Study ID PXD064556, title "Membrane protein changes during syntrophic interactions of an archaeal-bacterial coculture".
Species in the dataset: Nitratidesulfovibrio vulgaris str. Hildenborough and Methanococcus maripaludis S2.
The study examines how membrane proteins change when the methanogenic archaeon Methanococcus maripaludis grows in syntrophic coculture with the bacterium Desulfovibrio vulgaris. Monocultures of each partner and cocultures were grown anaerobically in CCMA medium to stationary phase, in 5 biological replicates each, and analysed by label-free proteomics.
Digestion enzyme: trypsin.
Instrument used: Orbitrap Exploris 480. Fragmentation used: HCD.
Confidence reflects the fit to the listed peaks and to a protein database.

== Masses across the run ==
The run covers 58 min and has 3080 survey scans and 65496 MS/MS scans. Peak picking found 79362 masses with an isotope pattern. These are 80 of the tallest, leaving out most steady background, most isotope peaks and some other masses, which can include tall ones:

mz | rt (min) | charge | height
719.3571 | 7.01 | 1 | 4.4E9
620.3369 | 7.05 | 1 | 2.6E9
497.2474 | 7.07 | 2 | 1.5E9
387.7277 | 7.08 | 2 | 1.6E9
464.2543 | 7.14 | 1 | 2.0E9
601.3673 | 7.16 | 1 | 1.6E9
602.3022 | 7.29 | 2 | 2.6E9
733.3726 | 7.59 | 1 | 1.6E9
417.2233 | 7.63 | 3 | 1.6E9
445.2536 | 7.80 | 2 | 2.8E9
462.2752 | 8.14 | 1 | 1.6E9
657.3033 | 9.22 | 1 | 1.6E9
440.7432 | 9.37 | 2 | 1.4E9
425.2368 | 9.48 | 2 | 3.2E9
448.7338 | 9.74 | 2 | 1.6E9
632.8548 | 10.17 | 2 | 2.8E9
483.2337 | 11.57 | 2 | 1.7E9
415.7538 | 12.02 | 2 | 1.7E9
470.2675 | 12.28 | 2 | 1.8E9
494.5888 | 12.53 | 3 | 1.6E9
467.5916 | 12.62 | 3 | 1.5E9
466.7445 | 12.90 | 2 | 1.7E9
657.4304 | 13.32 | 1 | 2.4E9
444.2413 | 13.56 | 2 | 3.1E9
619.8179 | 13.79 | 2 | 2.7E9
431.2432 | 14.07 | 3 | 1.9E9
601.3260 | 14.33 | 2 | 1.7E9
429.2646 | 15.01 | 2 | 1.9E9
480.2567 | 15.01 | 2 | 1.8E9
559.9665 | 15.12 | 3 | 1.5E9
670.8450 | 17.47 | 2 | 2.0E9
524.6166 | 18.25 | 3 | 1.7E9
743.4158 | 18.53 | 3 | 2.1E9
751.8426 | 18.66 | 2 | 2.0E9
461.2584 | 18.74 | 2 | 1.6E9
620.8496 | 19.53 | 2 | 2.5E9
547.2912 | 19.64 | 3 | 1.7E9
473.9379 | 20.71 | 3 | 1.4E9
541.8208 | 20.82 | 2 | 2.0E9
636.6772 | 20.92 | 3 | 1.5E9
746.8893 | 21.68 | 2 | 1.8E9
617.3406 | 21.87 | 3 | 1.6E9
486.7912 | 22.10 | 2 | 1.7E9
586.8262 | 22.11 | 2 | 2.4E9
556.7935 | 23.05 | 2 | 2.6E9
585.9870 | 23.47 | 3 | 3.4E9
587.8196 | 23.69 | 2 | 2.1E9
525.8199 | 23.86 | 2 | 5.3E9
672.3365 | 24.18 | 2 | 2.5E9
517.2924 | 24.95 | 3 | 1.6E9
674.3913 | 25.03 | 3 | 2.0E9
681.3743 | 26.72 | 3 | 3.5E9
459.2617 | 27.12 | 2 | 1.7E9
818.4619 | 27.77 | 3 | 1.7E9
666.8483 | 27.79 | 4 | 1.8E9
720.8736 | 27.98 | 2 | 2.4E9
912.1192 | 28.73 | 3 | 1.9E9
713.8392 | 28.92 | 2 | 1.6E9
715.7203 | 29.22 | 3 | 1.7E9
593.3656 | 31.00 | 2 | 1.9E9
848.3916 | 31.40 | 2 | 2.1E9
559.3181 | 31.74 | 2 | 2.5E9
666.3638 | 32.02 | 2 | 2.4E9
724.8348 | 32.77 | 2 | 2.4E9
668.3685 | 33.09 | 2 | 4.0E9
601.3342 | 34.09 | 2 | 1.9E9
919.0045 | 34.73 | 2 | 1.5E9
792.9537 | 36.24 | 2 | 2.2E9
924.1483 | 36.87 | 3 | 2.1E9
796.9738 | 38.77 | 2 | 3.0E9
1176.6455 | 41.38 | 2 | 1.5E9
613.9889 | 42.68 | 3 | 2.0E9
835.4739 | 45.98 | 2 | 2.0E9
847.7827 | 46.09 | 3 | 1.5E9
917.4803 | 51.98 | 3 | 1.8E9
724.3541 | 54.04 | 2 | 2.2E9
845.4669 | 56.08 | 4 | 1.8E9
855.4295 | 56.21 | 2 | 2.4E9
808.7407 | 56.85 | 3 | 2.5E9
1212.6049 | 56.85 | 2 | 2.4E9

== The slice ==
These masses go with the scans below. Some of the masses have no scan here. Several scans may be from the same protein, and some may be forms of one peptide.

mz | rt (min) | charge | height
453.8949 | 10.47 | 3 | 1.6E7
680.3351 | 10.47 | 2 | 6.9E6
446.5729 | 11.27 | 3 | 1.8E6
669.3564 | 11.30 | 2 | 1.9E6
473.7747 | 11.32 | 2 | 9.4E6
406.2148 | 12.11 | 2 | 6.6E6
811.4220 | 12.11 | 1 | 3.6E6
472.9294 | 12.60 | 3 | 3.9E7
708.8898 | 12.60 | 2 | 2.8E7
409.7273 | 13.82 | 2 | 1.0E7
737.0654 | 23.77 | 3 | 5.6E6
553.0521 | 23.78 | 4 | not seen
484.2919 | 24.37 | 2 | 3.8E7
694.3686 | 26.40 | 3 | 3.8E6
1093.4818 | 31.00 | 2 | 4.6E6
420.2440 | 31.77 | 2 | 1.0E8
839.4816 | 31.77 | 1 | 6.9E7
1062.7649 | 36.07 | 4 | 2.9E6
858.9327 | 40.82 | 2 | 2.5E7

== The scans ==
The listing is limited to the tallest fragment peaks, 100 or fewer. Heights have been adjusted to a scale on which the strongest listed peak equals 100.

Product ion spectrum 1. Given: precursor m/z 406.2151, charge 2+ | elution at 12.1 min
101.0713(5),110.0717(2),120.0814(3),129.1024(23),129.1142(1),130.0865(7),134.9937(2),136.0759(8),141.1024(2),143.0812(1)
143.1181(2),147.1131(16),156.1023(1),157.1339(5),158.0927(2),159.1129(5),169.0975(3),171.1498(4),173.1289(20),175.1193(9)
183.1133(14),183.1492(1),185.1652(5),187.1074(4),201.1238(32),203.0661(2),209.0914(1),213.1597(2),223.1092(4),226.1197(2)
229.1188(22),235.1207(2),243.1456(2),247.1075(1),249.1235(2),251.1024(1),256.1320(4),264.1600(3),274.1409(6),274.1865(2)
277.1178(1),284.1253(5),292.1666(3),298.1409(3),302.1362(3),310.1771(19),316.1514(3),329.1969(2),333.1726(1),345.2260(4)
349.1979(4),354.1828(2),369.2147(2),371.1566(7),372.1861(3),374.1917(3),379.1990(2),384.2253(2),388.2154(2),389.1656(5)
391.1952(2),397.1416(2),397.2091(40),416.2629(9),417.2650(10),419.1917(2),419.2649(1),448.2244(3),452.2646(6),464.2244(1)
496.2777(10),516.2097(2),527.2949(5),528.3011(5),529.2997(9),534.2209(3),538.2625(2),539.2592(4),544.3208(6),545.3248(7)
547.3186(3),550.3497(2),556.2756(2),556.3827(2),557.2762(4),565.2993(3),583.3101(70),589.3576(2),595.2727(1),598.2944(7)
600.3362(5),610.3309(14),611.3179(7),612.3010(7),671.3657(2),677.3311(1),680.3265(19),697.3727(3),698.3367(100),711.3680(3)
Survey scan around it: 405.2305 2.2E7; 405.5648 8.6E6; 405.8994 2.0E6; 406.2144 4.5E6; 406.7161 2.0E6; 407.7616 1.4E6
Assigned peaks:
y1 +K: 147.11
y2 +Y: 310.18
y3 +S: 397.21
y4 +V: 496.28
y5 +S: 583.31
y6 +D: 698.34
b2 +LD: 229.12
b3 +S: 316.15
y1-H2O: 129.10
y1-NH3: 130.09
y2-H2O: 292.17
y3-H2O: 379.20
y5-H2O: 565.30
y6-H2O: 680.33
b3-H2O: 298.14
a2: 201.12
int. SV-CO: 159.11
int. SV-H2O: 169.10
int. SV: 187.11
int. DS: 203.07
int. SY-CO: 223.11
int. SY: 251.10
int. SVS-H2O: 256.13
int. SVS: 274.14
int. DSV-H2O: 284.13
int. DSV: 302.14
int. DSVS: 389.17
imm. Y: 136.08
Shortlist:
#1 LDSVSYK [99%]
From: Heavy metal-binding domain-containing protein (MMP0025, Q6M192)
Probably mixed in: NKEPSIQAAVR (3+), giving y1 175.12, b2 243.15, y2 274.19, y3 345.23, b3 372.19, y4 416.26, y5 544.32, b5 556.28

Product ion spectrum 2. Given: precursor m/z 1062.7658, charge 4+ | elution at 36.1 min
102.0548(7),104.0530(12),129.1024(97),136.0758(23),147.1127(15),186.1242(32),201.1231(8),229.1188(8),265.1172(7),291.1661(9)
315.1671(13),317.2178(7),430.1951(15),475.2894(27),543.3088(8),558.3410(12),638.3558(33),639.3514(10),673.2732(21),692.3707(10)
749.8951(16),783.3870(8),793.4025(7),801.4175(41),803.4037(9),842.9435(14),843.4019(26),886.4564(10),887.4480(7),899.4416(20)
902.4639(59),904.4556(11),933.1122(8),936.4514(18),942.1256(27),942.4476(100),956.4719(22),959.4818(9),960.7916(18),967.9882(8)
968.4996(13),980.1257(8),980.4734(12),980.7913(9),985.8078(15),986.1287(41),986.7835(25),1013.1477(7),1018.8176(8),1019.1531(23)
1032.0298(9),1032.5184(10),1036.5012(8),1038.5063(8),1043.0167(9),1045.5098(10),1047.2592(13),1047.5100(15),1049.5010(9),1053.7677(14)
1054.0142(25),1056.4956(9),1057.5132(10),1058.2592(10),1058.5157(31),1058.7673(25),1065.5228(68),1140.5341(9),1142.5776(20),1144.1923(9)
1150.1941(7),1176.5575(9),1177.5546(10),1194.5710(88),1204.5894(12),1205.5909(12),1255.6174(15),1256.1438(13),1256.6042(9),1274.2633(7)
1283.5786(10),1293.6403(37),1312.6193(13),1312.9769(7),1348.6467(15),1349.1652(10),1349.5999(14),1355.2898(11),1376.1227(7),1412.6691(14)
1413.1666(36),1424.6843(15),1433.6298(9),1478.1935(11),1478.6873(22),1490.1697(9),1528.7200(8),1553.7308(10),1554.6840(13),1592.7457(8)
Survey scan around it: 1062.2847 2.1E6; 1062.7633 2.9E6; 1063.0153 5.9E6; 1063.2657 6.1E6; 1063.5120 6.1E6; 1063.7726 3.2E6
Assigned peaks:
y1 +K: 147.11
y3 +AV: 317.22
y5 +GT: 475.29
y6 +Y: 638.36
y7 +Y: 801.42
y8 +T: 902.46
y9 +Y: 1065.52
y10 +E: 1194.57
y11 +V: 1293.64
y12 +M: 1424.68
y13 +E: 1553.73
b2 +GK: 186.12
b3 +E: 315.17
b4 +D: 430.20
b7 +GAD: 673.27
b10 +GII: 956.47
b12 +SV: 1142.58
b14++ +KL: 692.37
b15++ +D: 749.90
b16++ +S: 793.40
b17++ +V: 842.94
b18++ +S: 886.46
b19++ +Y: 967.99
b20++ +K: 1032.03
b23++ +SEE: 1204.59
b23+++: 803.40
b27++: 1412.67
b27+++: 942.13
b28++ +M: 1478.19
b28+++: 985.81
b29+++ +V: 1018.82
y1-H2O: 129.10
y4-NH3++: 201.12
y9-H2O: 1047.51
y10-H2O: 1176.56
y10-NH3: 1177.55
b19-NH3++: 959.48
parent-H2O++++: 1058.26
parent-NH3++++: 1058.52
int. LD: 229.12
int. YT: 265.12
imm. E: 102.05
imm. M: 104.05
imm. Y: 136.08
b29+++ isotope: 1019.15
parent-NH3++++ isotope: 1058.77
b27++ isotope: 1413.17
b28++ isotope: 1478.69
Shortlist:
#1 GKEDGADGIISVKLDSVSYKSEETGEEMVEYTYYGTAVK [99%]
From: Heavy metal-binding domain-containing protein (MMP0025, Q6M192)

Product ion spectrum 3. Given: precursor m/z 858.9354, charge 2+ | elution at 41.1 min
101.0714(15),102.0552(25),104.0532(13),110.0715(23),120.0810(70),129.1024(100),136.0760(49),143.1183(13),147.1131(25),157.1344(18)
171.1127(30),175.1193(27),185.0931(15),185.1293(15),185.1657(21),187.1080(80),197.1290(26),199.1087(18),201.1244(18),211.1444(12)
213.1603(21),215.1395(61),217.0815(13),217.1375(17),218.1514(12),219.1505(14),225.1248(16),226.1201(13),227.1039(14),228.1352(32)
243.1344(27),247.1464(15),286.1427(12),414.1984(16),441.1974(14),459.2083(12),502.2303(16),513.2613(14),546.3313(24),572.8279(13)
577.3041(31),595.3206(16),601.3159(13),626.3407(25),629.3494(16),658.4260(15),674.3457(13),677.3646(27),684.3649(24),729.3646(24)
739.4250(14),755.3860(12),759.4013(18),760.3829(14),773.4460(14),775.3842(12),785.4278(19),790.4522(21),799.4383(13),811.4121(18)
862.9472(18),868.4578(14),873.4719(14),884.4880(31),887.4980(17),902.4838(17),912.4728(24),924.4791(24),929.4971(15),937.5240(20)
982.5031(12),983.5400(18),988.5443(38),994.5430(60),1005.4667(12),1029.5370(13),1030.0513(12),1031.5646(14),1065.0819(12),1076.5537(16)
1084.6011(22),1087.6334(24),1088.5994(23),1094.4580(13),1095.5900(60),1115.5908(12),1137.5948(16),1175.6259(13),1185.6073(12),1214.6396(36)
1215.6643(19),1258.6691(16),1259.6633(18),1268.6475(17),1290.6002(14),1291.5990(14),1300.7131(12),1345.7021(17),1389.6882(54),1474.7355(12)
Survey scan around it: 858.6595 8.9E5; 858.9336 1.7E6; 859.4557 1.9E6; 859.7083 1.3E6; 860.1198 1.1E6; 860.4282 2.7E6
Assigned peaks:
y1 +K: 147.11
y2 +A: 218.15
y6: 546.33
y7 +M: 677.36
y8 +I: 790.45
y9 +F: 937.52
y10 +G: 994.54
y11 +T: 1095.59
y12 +Y: 1258.67
y13 +S: 1345.70
y14 +E: 1474.74
b2 +EI: 243.13
b4 +ES: 459.21
y1-H2O: 129.10
y2-NH3: 201.12
y14-NH3++: 729.36
b2-H2O: 225.12
b4-H2O: 441.20
a1: 102.06
a2: 215.14
imm. M: 104.05
imm. F: 120.08
imm. Y: 136.08
y12 isotope: 1259.66
Shortlist:
#1 EIESYTGFIMGSLAAK [99%]
From: Heavy metal-binding domain-containing protein (MMP0025, Q6M192)
Probably mixed in: KDLGYPPLVTPTSQIVGTQAVMNVLTDERYK (4+), giving b5 577.30, y4 595.32, b8 884.49, y7 924.48, b10 1084.60, y9 1137.59

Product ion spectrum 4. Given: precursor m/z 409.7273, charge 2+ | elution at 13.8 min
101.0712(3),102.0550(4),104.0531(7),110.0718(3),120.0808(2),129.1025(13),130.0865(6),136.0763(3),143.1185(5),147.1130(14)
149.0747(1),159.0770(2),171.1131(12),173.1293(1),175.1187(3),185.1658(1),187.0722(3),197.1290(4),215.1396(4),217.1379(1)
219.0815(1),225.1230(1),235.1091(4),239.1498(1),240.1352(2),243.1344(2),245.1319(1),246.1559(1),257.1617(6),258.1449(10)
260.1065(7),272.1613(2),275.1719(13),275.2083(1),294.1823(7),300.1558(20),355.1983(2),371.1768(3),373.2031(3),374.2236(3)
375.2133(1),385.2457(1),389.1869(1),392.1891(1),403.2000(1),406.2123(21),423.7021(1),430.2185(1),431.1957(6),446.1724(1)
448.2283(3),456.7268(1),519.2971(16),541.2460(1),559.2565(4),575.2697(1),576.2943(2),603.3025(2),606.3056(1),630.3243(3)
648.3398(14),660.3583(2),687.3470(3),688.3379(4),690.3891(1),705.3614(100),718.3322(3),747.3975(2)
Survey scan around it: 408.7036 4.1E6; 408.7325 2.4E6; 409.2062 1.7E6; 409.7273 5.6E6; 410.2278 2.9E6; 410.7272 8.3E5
Assigned peaks:
y1 +K: 147.11
y2 +Q: 275.17
y3 +M: 406.21
y4 +I: 519.30
y5 +E: 648.34
y6 +G: 705.36
b2 +IG: 171.11
b3 +E: 300.16
y1-H2O: 129.10
y1-NH3: 130.09
y2-H2O: 257.16
y2-NH3: 258.14
y3-NH3: 389.19
y5-H2O: 630.32
y6-H2O: 687.35
y6-NH3: 688.34
a2: 143.12
a3: 272.16
int. GE-CO: 159.08
int. GE: 187.07
int. EI-CO: 215.14
int. IM-CO: 217.14
int. EI-H2O: 225.12
int. EI: 243.13
int. IM: 245.13
int. MQ: 260.11
int. GEIM: 431.20
imm. Q: 101.07
imm. E: 102.06
imm. M: 104.05
Shortlist:
#1 IGEIMQK [99%]
From: Transcriptional regulator PadR-like family (MMP0168, Q6M0V0)

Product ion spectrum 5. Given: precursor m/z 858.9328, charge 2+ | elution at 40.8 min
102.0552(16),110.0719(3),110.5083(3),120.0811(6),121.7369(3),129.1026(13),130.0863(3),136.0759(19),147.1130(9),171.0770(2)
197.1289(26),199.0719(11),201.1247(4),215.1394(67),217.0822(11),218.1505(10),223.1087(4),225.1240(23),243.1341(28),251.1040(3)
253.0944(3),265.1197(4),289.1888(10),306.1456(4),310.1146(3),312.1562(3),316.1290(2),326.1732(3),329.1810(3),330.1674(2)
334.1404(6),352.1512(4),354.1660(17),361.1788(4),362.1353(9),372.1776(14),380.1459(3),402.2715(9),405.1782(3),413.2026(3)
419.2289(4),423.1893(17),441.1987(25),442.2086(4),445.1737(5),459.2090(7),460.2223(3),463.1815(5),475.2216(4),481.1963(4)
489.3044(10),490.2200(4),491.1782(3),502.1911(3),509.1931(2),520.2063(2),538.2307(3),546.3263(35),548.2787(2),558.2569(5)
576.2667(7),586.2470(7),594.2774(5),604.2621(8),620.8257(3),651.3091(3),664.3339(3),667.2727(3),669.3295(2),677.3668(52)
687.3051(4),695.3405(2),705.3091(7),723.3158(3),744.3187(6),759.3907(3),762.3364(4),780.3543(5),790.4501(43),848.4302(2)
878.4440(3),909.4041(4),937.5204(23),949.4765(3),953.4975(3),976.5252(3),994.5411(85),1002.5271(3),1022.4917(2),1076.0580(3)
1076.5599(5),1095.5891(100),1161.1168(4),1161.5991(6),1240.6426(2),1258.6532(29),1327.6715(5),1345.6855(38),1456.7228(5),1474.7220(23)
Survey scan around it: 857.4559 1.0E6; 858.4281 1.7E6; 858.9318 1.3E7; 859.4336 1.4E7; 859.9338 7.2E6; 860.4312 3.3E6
Same precursor as scan 3 and at about the same time. The peaks in common include that scan's y7, y8, y9, y10, y11, y12, y13 and y14.
Assigned peaks:
y1 +K: 147.11
y2 +A: 218.15
y3 +A: 289.19
y4 +L: 402.27
y5 +S: 489.30
y6 +G: 546.33
y7 +M: 677.37
y8 +I: 790.45
y9 +F: 937.52
y10 +G: 994.54
y11 +T: 1095.59
y12 +Y: 1258.65
y13 +S: 1345.69
y14 +E: 1474.72
b2 +EI: 243.13
b3 +E: 372.18
b4 +S: 459.21
b6 +YT: 723.32
y1-H2O: 129.10
y1-NH3: 130.09
y2-NH3: 201.12
y10-H2O: 976.53
y12-H2O: 1240.64
y12-H2O++: 620.83
y13-H2O: 1327.67
y14-H2O: 1456.72
b2-H2O: 225.12
b3-H2O: 354.17
b4-H2O: 441.20
b5-H2O: 604.26
b6-H2O: 705.31
b7-H2O: 762.34
b8-H2O: 909.40
b9-H2O: 1022.49
a1: 102.06
a2: 215.14
int. ES-H2O: 199.07
int. ES: 217.08
int. SY-CO: 223.11
int. SY: 251.10
int. YT: 265.12
int. TGF: 306.15
int. IES-H2O: 312.16
int. GSLA: 329.18
int. IES: 330.17
int. SYT-H2O: 334.14
int. SYT: 352.15
int. ESY-H2O: 362.14
int. ESY: 380.15
int. TGFI: 419.23
int. ESYT: 481.20
imm. F: 120.08
imm. Y: 136.08
Shortlist:
#1 EIESYTGFIMGSLAAK [99%]
From: Heavy metal-binding domain-containing protein (MMP0025, Q6M192)

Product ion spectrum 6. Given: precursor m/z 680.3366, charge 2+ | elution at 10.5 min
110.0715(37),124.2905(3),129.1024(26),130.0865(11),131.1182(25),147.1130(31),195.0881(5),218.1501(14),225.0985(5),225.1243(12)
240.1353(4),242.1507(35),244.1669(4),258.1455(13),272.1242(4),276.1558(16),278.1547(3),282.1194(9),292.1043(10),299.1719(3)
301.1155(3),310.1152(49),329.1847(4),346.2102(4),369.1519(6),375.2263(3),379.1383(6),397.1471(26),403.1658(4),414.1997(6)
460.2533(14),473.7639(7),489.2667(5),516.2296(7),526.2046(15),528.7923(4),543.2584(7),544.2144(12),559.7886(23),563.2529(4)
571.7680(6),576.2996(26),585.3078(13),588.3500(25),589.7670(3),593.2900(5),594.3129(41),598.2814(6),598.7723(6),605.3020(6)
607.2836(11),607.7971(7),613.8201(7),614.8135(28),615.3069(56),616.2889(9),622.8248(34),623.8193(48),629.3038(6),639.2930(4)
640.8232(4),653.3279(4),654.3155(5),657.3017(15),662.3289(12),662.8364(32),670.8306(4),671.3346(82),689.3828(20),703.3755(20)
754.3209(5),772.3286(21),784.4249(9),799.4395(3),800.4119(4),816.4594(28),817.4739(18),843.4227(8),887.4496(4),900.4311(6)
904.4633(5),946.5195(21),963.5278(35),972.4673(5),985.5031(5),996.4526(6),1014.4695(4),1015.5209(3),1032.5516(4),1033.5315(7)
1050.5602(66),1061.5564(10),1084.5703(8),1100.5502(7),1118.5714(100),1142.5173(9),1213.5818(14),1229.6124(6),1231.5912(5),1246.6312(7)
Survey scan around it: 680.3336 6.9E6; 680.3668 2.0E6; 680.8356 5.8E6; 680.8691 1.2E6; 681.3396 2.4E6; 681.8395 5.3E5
Assigned peaks:
y1 +K: 147.11
y2 +A: 218.15
y3 +Q: 346.21
y4 +N: 460.25
y5 +K: 588.35
y6 +D: 703.38
y7 +L: 816.46
y8 +F: 963.53
y9 +S: 1050.56
y10++ +H: 594.31
y11++ +G: 622.82
b3 +DGH: 310.12
b4 +S: 397.15
b5 +F: 544.21
b6 +L: 657.30
b7 +D: 772.33
b8 +K: 900.43
b9 +N: 1014.47
b10 +Q: 1142.52
b10++: 571.77
b11++ +A: 607.28
y1-H2O: 129.10
y1-NH3: 130.09
y3-NH3: 329.18
y7-NH3: 799.44
y9-H2O: 1032.55
y9-NH3: 1033.53
y10-H2O++: 585.31
y11-H2O++: 613.82
b3-H2O: 292.10
b4-H2O: 379.14
b5-H2O: 526.20
b6-H2O: 639.29
b7-H2O: 754.32
b9-H2O: 996.45
b10-NH3++: 563.25
b11-H2O++: 598.28
b11-NH3++: 598.77
a3: 282.12
a4: 369.15
a6: 629.30
parent-H2O++: 671.33
int. GH: 195.09
int. HS: 225.10
imm. H: 110.07
Shortlist:
#1 DGHSFLDKNQAK [99%]
From: Transcriptional regulator PadR-like family (MMP0168, Q6M0V0)
Probably mixed in: IQGDEKISNVEK (2+), giving b2 242.15, y2 276.16, b3 299.17, y3 375.23, b4 414.20, y4 489.27, y5 576.30, y6 689.38, b7 784.42, y8 946.52, b9 985.50, y9 1061.56, b10 1084.57, y10 1118.57, y11 1246.63

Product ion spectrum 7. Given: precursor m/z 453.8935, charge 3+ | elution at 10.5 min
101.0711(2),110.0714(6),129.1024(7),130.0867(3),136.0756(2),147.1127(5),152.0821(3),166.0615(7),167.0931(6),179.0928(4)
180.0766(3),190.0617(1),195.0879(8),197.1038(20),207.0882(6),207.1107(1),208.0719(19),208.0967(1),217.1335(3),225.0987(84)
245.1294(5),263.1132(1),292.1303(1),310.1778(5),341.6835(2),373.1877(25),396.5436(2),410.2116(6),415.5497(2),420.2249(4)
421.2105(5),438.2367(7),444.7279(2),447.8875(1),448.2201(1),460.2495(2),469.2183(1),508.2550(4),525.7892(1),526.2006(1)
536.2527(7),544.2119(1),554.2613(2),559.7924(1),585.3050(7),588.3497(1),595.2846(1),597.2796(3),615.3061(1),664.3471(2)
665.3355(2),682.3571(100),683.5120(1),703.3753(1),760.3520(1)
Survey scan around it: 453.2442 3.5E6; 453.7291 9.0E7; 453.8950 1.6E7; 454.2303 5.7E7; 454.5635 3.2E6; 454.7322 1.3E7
Same neutral mass as scan 6, at another charge and at about the same time. Recurring here: that scan's b5, y1, y4, y5 and y6.
Assigned peaks:
y1 +K: 147.11
y4 +NQA: 460.25
y5 +K: 588.35
y6 +D: 703.38
y9++ +SFL: 525.79
y10+++ +H: 396.54
y11+++ +G: 415.55
b5: 544.21
y1-H2O: 129.10
y1-NH3: 130.09
y10-H2O++: 585.31
b5-H2O: 526.20
parent-H2O+++: 447.89
parent-NH3+++: 448.22
imm. Q: 101.07
imm. H: 110.07
Shortlist:
#1 DGHSFLDKNQAK [90%]
From: Transcriptional regulator PadR-like family (MMP0168, Q6M0V0)
Probably mixed in: SHPFQYK (2+), giving b2 225.10, y2 310.18, y3 438.24, b4 469.22, b5 597.28, y5 682.36

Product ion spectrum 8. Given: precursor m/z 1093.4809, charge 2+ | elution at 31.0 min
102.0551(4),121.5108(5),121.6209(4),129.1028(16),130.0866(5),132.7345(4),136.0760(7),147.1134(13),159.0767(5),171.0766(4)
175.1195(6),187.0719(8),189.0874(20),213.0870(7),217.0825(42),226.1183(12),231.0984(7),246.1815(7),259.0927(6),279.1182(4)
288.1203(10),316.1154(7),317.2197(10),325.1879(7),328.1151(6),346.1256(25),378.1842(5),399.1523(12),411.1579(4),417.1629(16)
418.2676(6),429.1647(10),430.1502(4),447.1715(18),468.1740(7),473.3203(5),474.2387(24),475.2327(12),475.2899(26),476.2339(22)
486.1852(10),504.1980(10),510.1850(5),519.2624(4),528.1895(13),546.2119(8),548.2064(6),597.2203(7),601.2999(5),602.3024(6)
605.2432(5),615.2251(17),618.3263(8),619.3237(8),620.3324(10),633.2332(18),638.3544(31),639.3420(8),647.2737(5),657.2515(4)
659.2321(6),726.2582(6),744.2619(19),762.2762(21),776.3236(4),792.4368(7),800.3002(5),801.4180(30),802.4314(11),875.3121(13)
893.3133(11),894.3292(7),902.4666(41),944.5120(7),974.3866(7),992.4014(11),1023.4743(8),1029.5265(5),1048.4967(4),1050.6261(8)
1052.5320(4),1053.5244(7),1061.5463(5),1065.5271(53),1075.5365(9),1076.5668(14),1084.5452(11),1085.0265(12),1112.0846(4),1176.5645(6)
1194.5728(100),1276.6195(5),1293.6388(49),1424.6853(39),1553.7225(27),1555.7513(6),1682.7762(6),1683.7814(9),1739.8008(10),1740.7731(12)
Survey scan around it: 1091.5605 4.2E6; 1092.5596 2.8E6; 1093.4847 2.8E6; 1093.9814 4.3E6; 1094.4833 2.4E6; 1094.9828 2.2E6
Compared with scan 2, this peptide measures about 2062.09 Da lighter. Recurring here: that scan's y6, y7, y8, y9, y10, y11, y12 and y13.
Assigned peaks:
y1 +K: 147.11
y2 +V: 246.18
y3 +A: 317.22
y4 +T: 418.27
y5 +G: 475.29
y6 +Y: 638.35
y7 +Y: 801.42
y8 +T: 902.47
y9 +Y: 1065.53
y10 +E: 1194.57
y11 +V: 1293.64
y12 +M: 1424.69
y13 +E: 1553.72
y14 +E: 1682.78
y15 +G: 1739.80
b2 +SE: 217.08
b3 +E: 346.13
b4 +T: 447.17
b5 +G: 504.20
b6 +E: 633.23
b7 +E: 762.28
b8 +M: 893.31
b9 +V: 992.40
y1-H2O: 129.10
y1-NH3: 130.09
y9-NH3: 1048.50
y10-H2O: 1176.56
y11-NH3: 1276.62
b3-H2O: 328.12
b4-H2O: 429.16
b5-H2O: 486.19
b6-H2O: 615.23
b7-H2O: 744.26
b8-H2O: 875.31
b9-H2O: 974.39
a2: 189.09
a6: 605.24
int. TG: 159.08
int. GE: 187.07
int. ET-H2O: 213.09
int. ET: 231.10
int. EE: 259.09
int. ETG: 288.12
int. GEE: 316.12
int. EETG: 417.16
imm. E: 102.06
imm. Y: 136.08
y14 isotope: 1683.78
Shortlist:
#1 SEETGEEMVEYTYYGTAVK [99%]
From: Heavy metal-binding domain-containing protein (MMP0025, Q6M192)

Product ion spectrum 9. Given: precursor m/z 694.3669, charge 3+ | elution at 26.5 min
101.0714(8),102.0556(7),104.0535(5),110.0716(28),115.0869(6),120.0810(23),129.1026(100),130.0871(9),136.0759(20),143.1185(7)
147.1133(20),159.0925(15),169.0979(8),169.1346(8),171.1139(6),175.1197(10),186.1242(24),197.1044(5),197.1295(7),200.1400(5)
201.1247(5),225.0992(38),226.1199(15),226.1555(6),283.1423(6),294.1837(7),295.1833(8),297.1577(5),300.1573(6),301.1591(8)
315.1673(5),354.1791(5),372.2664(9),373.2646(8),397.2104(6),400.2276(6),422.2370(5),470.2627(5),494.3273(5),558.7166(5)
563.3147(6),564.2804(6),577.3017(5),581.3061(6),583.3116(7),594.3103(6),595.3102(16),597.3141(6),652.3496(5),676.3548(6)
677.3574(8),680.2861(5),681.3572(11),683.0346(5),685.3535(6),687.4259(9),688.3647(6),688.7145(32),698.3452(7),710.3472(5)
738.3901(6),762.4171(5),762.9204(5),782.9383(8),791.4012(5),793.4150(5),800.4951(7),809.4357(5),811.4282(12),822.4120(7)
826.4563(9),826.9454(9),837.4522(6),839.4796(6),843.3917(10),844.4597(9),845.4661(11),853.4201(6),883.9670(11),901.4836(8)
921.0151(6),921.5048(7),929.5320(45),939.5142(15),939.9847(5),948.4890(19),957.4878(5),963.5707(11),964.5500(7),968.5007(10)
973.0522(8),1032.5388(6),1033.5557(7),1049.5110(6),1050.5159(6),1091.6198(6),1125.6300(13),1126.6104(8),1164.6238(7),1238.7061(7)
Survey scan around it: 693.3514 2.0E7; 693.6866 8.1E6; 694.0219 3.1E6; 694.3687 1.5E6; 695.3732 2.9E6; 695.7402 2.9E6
Relative to scan 1, the neutral mass is about 1269.66 Da heavier. Recurring here: that scan's y1, y3, y5 and y6.
Assigned peaks:
y1 +K: 147.11
y3 +SY: 397.21
y5 +SV: 583.31
y6 +D: 698.35
y7 +L: 811.43
y8 +K: 939.51
y8++: 470.26
y10 +SV: 1125.63
y10++: 563.31
y11 +I: 1238.71
y14++ +DGI: 762.42
y16++ +GA: 826.46
y17++ +D: 883.97
y18++ +E: 948.49
b2 +GK: 186.12
b3 +E: 315.17
b9: 843.39
b16++: 793.42
y1-H2O: 129.10
y1-NH3: 130.09
y8-H2O: 921.50
y18-NH3++: 939.98
b2-NH3: 169.10
b3-H2O: 297.16
parent-H2O+++: 688.36
imm. E: 102.06
imm. Y: 136.08
y14++ isotope: 762.92
Shortlist:
#1 GKEDGADGIISVKLDSVSYK [99%]
From: Heavy metal-binding domain-containing protein (MMP0025, Q6M192)

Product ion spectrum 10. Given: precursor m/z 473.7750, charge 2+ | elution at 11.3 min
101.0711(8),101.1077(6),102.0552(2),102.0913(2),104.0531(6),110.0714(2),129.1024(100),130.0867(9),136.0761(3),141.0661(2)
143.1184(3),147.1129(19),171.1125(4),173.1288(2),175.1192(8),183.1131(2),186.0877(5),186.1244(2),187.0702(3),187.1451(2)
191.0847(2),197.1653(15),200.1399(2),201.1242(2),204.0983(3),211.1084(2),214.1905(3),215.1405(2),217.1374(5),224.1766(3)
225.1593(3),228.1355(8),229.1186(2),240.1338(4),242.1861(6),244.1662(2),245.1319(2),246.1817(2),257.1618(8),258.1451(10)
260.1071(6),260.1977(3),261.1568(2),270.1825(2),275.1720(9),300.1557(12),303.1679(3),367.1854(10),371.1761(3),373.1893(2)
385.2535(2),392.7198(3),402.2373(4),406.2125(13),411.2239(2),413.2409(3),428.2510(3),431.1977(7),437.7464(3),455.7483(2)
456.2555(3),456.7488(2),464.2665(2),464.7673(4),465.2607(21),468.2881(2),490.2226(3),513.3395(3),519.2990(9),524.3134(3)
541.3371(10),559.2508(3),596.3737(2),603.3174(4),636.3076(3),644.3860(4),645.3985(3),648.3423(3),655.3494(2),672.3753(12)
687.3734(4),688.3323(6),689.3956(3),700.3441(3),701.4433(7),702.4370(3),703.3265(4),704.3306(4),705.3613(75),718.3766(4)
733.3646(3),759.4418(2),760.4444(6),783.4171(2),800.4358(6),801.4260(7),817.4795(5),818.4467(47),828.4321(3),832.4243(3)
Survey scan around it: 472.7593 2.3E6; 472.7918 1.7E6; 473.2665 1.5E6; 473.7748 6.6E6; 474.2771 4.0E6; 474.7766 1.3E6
Relative to scan 4, this peptide measures about 128.10 Da heavier. Recurring here: scan 4's y1, y2, y3, y4, y5 and y6. Shifted by that mass: scan 4's b3 to 428.25 (b4 here).
Assigned peaks:
y1 +K: 147.11
y2 +Q: 275.17
y3 +M: 406.21
y4 +I: 519.30
y5 +E: 648.34
y6 +G: 705.36
y7 +I: 818.45
b2 +KI: 242.19
b4 +GE: 428.25
b5 +I: 541.34
b6 +M: 672.38
b7 +Q: 800.44
y1-H2O: 129.10
y1-NH3: 130.09
y2-H2O: 257.16
y2-NH3: 258.15
y6-NH3: 688.33
y7-NH3: 801.43
b2-H2O: 224.18
b2-NH3: 225.16
b4-NH3: 411.22
b5-NH3: 524.31
b6-NH3: 655.35
a1: 101.11
a2: 214.19
a5: 513.34
a6: 644.39
parent-H2O++: 464.77
parent-NH3++: 465.26
int. IG-CO: 143.12
int. IG: 171.11
int. GE: 187.07
int. IM-CO: 217.14
int. IM: 245.13
int. MQ: 260.11
int. IGE: 300.16
int. IMQ: 373.19
int. IGEI: 413.24
int. GEIM: 431.20
imm. Q: 101.07
imm. E: 102.06
imm. M: 104.05
Shortlist:
#1 KIGEIMQK [99%]
From: Transcriptional regulator PadR-like family (MMP0168, Q6M0V0)

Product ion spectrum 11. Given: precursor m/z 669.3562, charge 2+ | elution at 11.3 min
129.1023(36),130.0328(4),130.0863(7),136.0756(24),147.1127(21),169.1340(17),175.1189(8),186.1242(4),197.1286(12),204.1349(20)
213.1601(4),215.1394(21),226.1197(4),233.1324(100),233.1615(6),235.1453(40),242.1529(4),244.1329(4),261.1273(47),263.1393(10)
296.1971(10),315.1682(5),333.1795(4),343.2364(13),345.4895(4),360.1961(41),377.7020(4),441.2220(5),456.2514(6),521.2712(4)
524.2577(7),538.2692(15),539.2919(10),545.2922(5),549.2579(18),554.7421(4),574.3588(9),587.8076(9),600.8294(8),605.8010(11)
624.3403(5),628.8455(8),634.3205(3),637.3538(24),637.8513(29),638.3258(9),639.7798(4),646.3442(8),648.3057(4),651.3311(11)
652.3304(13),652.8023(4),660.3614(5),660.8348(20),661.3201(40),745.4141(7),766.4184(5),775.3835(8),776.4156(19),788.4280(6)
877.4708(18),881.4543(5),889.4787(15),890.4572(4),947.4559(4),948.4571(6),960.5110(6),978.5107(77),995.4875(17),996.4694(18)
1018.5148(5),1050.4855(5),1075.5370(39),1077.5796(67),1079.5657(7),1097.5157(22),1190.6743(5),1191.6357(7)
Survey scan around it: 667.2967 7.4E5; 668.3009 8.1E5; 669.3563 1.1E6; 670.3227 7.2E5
Assigned peaks:
y1 +K: 147.11
y2 +G: 204.13
y3 +E: 333.18
y5 +KI: 574.36
y7 +SD: 776.42
y8 +T: 877.47
y9 +T: 978.51
y10 +V: 1077.58
y10++: 539.29
y11 +I: 1190.67
b2 +M[Oxidation]I: 261.13
b3 +V: 360.20
y1-H2O: 129.10
y1-NH3: 130.09
y2-H2O: 186.12
y3-H2O: 315.17
y9-H2O: 960.51
b2-CH4SO: 197.13
b3-CH4SO: 296.20
a2: 233.13
parent-CH4SO++: 637.35
parent-NH3++: 660.83
int. IV: 213.16
parent-CH4SO++ isotope: 637.85
Shortlist:
#1 M[Oxidation]IVTTSDKIEGK [99%]
From: Heavy metal-binding domain-containing protein (MMP0025, Q6M192)
Probably mixed in: YVGETEENLRK (2+), giving b2 263.14, y6 788.43, y7 889.48, y8 1018.51, y9 1075.54

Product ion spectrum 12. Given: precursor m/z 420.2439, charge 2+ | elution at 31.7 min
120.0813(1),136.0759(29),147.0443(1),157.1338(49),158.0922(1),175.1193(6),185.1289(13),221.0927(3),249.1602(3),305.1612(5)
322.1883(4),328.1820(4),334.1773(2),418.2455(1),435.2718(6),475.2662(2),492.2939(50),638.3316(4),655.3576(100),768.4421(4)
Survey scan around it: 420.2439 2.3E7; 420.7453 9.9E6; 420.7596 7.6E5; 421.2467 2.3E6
Assigned peaks:
y1 +R: 175.12
y2 +F: 322.19
y3 +L: 435.27
y4 +G: 492.29
y5 +Y: 655.36
y5++: 328.18
y6 +L: 768.44
b2 +AL: 185.13
y1-NH3: 158.09
y2-NH3: 305.16
y3-NH3: 418.25
y4-NH3: 475.27
y5-NH3: 638.33
a2: 157.13
int. YG: 221.09
int. LYG: 334.18
imm. F: 120.08
imm. Y: 136.08
Shortlist:
#1 ALYGLFR [99%]
From: Heavy metal-binding domain-containing protein (MMP0025, Q6M192)

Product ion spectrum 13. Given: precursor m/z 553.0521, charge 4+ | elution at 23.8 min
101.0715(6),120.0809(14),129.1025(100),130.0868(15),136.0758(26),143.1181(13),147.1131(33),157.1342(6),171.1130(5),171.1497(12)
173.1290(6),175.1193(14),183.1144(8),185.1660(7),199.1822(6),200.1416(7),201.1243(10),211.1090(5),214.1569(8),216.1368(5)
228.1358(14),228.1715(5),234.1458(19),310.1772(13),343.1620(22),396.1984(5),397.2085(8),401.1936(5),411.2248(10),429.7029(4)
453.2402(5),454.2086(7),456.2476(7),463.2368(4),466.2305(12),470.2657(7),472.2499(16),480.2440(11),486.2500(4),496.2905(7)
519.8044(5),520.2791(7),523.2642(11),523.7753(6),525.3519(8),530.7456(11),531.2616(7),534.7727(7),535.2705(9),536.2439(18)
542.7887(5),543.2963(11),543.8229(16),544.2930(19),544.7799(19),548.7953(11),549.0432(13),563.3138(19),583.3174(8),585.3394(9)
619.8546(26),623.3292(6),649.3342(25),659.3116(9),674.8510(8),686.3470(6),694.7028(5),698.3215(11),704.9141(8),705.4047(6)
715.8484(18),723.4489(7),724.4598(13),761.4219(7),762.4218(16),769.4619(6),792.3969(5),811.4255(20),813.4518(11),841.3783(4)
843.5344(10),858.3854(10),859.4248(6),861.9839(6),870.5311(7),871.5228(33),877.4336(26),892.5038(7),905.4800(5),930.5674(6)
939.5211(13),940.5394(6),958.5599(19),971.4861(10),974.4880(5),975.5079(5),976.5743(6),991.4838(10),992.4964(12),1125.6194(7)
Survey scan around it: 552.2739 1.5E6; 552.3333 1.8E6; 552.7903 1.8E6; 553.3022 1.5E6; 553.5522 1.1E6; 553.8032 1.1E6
Against scan 9, the neutral mass is about 128.10 Da heavier. Shared peaks include that scan's y3, y5, y7, y8, y8++, y10, y10++ and y14++. Shifted by that mass: that scan's b9 to 971.49 (b10 here).
Assigned peaks:
y1 +K: 147.11
y2 +Y: 310.18
y3 +S: 397.21
y5 +SV: 583.32
y7 +LD: 811.43
y8 +K: 939.52
y8++: 470.27
y9++ +V: 519.80
y10 +S: 1125.62
y10++: 563.31
y11++ +I: 619.85
y13++ +GI: 704.91
y14++ +D: 762.42
b7: 686.35
b8++ +D: 401.19
b9 +G: 858.39
b9++: 429.70
b10 +I: 971.49
b10++: 486.25
b11++ +I: 542.79
y1-H2O: 129.10
y1-NH3: 130.09
b9-NH3: 841.38
parent-NH3++++: 548.80
imm. Y: 136.08
parent-NH3++++ isotope: 549.04
Shortlist:
#1 KGKEDGADGIISVKLDSVSYK [99%]
From: Heavy metal-binding domain-containing protein (MMP0025, Q6M192)

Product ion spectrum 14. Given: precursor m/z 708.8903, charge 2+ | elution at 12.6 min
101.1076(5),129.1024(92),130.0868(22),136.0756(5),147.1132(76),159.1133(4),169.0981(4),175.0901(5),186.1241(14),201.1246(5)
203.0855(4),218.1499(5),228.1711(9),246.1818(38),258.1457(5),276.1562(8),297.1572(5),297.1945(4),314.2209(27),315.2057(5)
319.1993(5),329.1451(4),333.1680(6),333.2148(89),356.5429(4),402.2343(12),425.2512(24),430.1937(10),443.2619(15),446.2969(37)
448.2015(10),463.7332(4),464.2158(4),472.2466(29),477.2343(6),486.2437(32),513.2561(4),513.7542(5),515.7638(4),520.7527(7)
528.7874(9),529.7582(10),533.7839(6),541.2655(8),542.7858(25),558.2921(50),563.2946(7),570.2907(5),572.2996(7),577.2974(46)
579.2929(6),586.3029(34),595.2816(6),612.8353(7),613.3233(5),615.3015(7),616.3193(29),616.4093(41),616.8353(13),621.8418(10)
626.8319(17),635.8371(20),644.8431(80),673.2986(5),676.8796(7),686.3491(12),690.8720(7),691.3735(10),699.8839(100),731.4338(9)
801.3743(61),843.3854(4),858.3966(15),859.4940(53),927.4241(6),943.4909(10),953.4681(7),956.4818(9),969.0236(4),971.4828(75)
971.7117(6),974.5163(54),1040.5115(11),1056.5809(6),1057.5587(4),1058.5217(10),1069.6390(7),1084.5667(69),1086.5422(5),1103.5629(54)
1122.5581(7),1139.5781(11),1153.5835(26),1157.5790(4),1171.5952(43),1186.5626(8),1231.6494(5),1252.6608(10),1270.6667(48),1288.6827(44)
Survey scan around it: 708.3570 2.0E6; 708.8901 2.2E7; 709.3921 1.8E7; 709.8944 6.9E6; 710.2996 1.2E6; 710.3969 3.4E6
Compared with scan 13, this peptide measures about 792.41 Da lighter. The peaks in common include that scan's b7, b9, b10, b10++, b11++ and y1. Shifted by that mass: scan 13's y10 to 333.21 (y3 here).
Assigned peaks:
y1 +K: 147.11
y2 +V: 246.18
y3 +S: 333.21
y4 +I: 446.30
y6 +GI: 616.41
y7 +D: 731.43
y9 +GA: 859.49
y10 +D: 974.52
y11 +E: 1103.56
y12 +K: 1231.65
y13 +G: 1288.68
y13++: 644.84
b2 +KG: 186.12
b3 +K: 314.22
b4 +E: 443.26
b5 +D: 558.29
b7 +GA: 686.35
b8 +D: 801.37
b9 +G: 858.40
b10 +I: 971.48
b10++: 486.24
b11 +I: 1084.57
b11++: 542.79
b12 +S: 1171.60
b12++: 586.30
b13 +V: 1270.67
b13++: 635.84
y1-H2O: 129.10
y1-NH3: 130.09
y2-H2O: 228.17
y3-H2O: 315.21
y11-NH3: 1086.54
b2-NH3: 169.10
b3-NH3: 297.19
b4-H2O: 425.25
b5-NH3: 541.27
b10-H2O: 953.47
b10-H2O++: 477.23
b11-H2O++: 533.78
b12-H2O: 1153.58
b12-H2O++: 577.30
b13-H2O: 1252.66
b13-H2O++: 626.83
a1: 101.11
a10: 943.49
parent-H2O++: 699.88
int. IS: 201.12
int. KE: 258.15
int. GKED: 430.19
Shortlist:
#1 KGKEDGADGIISVK [99%]
From: Heavy metal-binding domain-containing protein (MMP0025, Q6M192)

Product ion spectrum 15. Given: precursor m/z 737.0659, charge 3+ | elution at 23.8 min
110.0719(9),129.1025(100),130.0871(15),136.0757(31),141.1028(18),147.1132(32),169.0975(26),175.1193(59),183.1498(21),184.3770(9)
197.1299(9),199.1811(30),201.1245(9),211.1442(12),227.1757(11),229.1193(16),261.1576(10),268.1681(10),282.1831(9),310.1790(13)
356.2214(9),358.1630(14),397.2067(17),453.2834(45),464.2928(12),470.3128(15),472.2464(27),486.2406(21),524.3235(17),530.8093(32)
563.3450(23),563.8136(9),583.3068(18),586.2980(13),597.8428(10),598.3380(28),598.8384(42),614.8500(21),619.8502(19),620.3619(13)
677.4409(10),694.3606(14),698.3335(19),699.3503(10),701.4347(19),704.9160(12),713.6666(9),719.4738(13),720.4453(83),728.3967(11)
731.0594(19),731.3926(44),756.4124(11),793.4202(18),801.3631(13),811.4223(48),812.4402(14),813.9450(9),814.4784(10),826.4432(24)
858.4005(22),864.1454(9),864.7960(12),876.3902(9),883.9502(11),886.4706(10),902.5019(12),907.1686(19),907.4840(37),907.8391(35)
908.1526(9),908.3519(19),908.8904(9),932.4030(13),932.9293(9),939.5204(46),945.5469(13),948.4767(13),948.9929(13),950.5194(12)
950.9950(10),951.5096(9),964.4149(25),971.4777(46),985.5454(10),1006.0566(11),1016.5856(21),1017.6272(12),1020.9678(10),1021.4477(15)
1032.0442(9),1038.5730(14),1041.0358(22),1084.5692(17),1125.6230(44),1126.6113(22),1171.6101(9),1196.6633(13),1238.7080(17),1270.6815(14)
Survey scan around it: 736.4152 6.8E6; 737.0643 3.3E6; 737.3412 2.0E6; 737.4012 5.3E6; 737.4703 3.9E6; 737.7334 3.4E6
Same neutral mass as scan 13, at another charge and at about the same time. Recurring here: scan 13's y2, y3, y5, y7, y8, y10, y11++ and y13++.
Assigned peaks:
y1 +K: 147.11
y2 +Y: 310.18
y3 +S: 397.21
y5 +SV: 583.31
y6 +D: 698.33
y7 +L: 811.42
y8 +K: 939.52
y9 +V: 1038.57
y10 +S: 1125.62
y11 +I: 1238.71
y11++: 619.85
y13++ +GI: 704.92
y16++ +GAD: 826.44
y17++ +D: 883.95
y18++ +E: 948.48
y20++ +GK: 1041.04
y20+++: 694.36
b8: 801.36
b9 +G: 858.40
b10 +I: 971.48
b10++: 486.24
b11 +I: 1084.57
b12 +S: 1171.61
b12++: 586.30
b13 +V: 1270.68
b15++ +KL: 756.41
b16++ +D: 813.95
b19++ +SVS: 950.52
b20++ +Y: 1032.04
y1-H2O: 129.10
y1-NH3: 130.09
y7-H2O: 793.42
b2-NH3: 169.10
parent-H2O+++: 731.06
parent-NH3+++: 731.39
imm. Y: 136.08
Shortlist:
#1 KGKEDGADGIISVKLDSVSYK [99%]
From: Heavy metal-binding domain-containing protein (MMP0025, Q6M192)

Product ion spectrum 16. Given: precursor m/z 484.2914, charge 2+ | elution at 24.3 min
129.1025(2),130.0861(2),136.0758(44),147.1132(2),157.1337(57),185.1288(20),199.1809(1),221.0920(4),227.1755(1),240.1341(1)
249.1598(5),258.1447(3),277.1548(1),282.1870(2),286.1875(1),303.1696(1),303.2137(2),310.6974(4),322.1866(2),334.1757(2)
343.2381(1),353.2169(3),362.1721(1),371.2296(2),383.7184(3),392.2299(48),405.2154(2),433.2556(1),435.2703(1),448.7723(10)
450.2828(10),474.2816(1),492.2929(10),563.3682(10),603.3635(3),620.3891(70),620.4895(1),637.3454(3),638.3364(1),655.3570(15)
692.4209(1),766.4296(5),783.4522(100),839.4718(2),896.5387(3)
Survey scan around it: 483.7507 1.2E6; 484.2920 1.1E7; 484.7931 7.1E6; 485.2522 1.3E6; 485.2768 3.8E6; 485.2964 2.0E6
Against scan 12, this peptide measures about 128.10 Da heavier. Recurring here: scan 12's b2. Moved by the same mass: that scan's y1 to 303.21 (y2 here), y2 to 450.28 (y3 here), y3 to 563.37 (y4 here), y4 to 620.39 (y5 here), y5 to 783.45 (y6 here).
Assigned peaks:
y1 +K: 147.11
y2 +R: 303.21
y3 +F: 450.28
y4 +L: 563.37
y4++: 282.19
y5 +G: 620.39
y5++: 310.70
y6 +Y: 783.45
y6++: 392.23
y7 +L: 896.54
y7++: 448.77
b2 +AL: 185.13
b4 +YG: 405.22
y1-H2O: 129.10
y1-NH3: 130.09
y2-NH3: 286.19
y3-NH3: 433.26
y5-NH3: 603.36
y6-NH3: 766.43
y6-NH3++: 383.72
a2: 157.13
int. YG: 221.09
int. LY-CO: 249.16
int. LY: 277.15
int. LYG: 334.18
int. GLFR: 474.28
imm. Y: 136.08
Shortlist:
#1 ALYGLFRK [99%]
From: Heavy metal-binding domain-containing protein (MMP0025, Q6M192)

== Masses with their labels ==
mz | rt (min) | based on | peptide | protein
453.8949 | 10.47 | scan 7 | DGHSFLDKNQAK | Transcriptional regulator PadR-like family (Q6M0V0)
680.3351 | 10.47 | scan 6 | DGHSFLDKNQAK | Transcriptional regulator PadR-like family (Q6M0V0)
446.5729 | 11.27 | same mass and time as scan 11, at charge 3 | M[Oxidation]IVTTSDKIEGK | Heavy metal-binding domain-containing protein (Q6M192)
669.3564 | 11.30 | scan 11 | M[Oxidation]IVTTSDKIEGK | Heavy metal-binding domain-containing protein (Q6M192)
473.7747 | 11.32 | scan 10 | KIGEIMQK | Transcriptional regulator PadR-like family (Q6M0V0)
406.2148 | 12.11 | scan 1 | LDSVSYK | Heavy metal-binding domain-containing protein (Q6M192)
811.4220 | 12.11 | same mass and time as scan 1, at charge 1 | LDSVSYK | Heavy metal-binding domain-containing protein (Q6M192)
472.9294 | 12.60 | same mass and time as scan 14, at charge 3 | KGKEDGADGIISVK | Heavy metal-binding domain-containing protein (Q6M192)
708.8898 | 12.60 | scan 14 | KGKEDGADGIISVK | Heavy metal-binding domain-containing protein (Q6M192)
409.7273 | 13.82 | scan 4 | IGEIMQK | Transcriptional regulator PadR-like family (Q6M0V0)
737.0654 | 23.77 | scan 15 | KGKEDGADGIISVKLDSVSYK | Heavy metal-binding domain-containing protein (Q6M192)
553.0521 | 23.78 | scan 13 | KGKEDGADGIISVKLDSVSYK | Heavy metal-binding domain-containing protein (Q6M192)
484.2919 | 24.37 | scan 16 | ALYGLFRK | Heavy metal-binding domain-containing protein (Q6M192)
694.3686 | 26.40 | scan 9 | GKEDGADGIISVKLDSVSYK | Heavy metal-binding domain-containing protein (Q6M192)
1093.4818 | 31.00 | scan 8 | SEETGEEMVEYTYYGTAVK | Heavy metal-binding domain-containing protein (Q6M192)
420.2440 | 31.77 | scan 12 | ALYGLFR | Heavy metal-binding domain-containing protein (Q6M192)
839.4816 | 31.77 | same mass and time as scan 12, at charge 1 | ALYGLFR | Heavy metal-binding domain-containing protein (Q6M192)
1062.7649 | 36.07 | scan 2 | GKEDGADGIISVKLDSVSYKSEETGEEMVEYTYYGTAVK | Heavy metal-binding domain-containing protein (Q6M192)
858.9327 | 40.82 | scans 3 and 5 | EIESYTGFIMGSLAAK | Heavy metal-binding domain-containing protein (Q6M192)

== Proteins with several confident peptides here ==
- Scans 1, 2, 3, 5, 8, 9, 11, 12, 13, 14, 15 and 16: 10 peptides of Heavy metal-binding domain-containing protein (MMP0025, Q6M192). These scans cover residues 1-28 and 41-87 of its 90 residues.
- Scans 4, 6, 7 and 10: 3 peptides of Transcriptional regulator PadR-like family (MMP0168, Q6M0V0). These scans cover residues 77-88 and 131-138 of its 152 residues.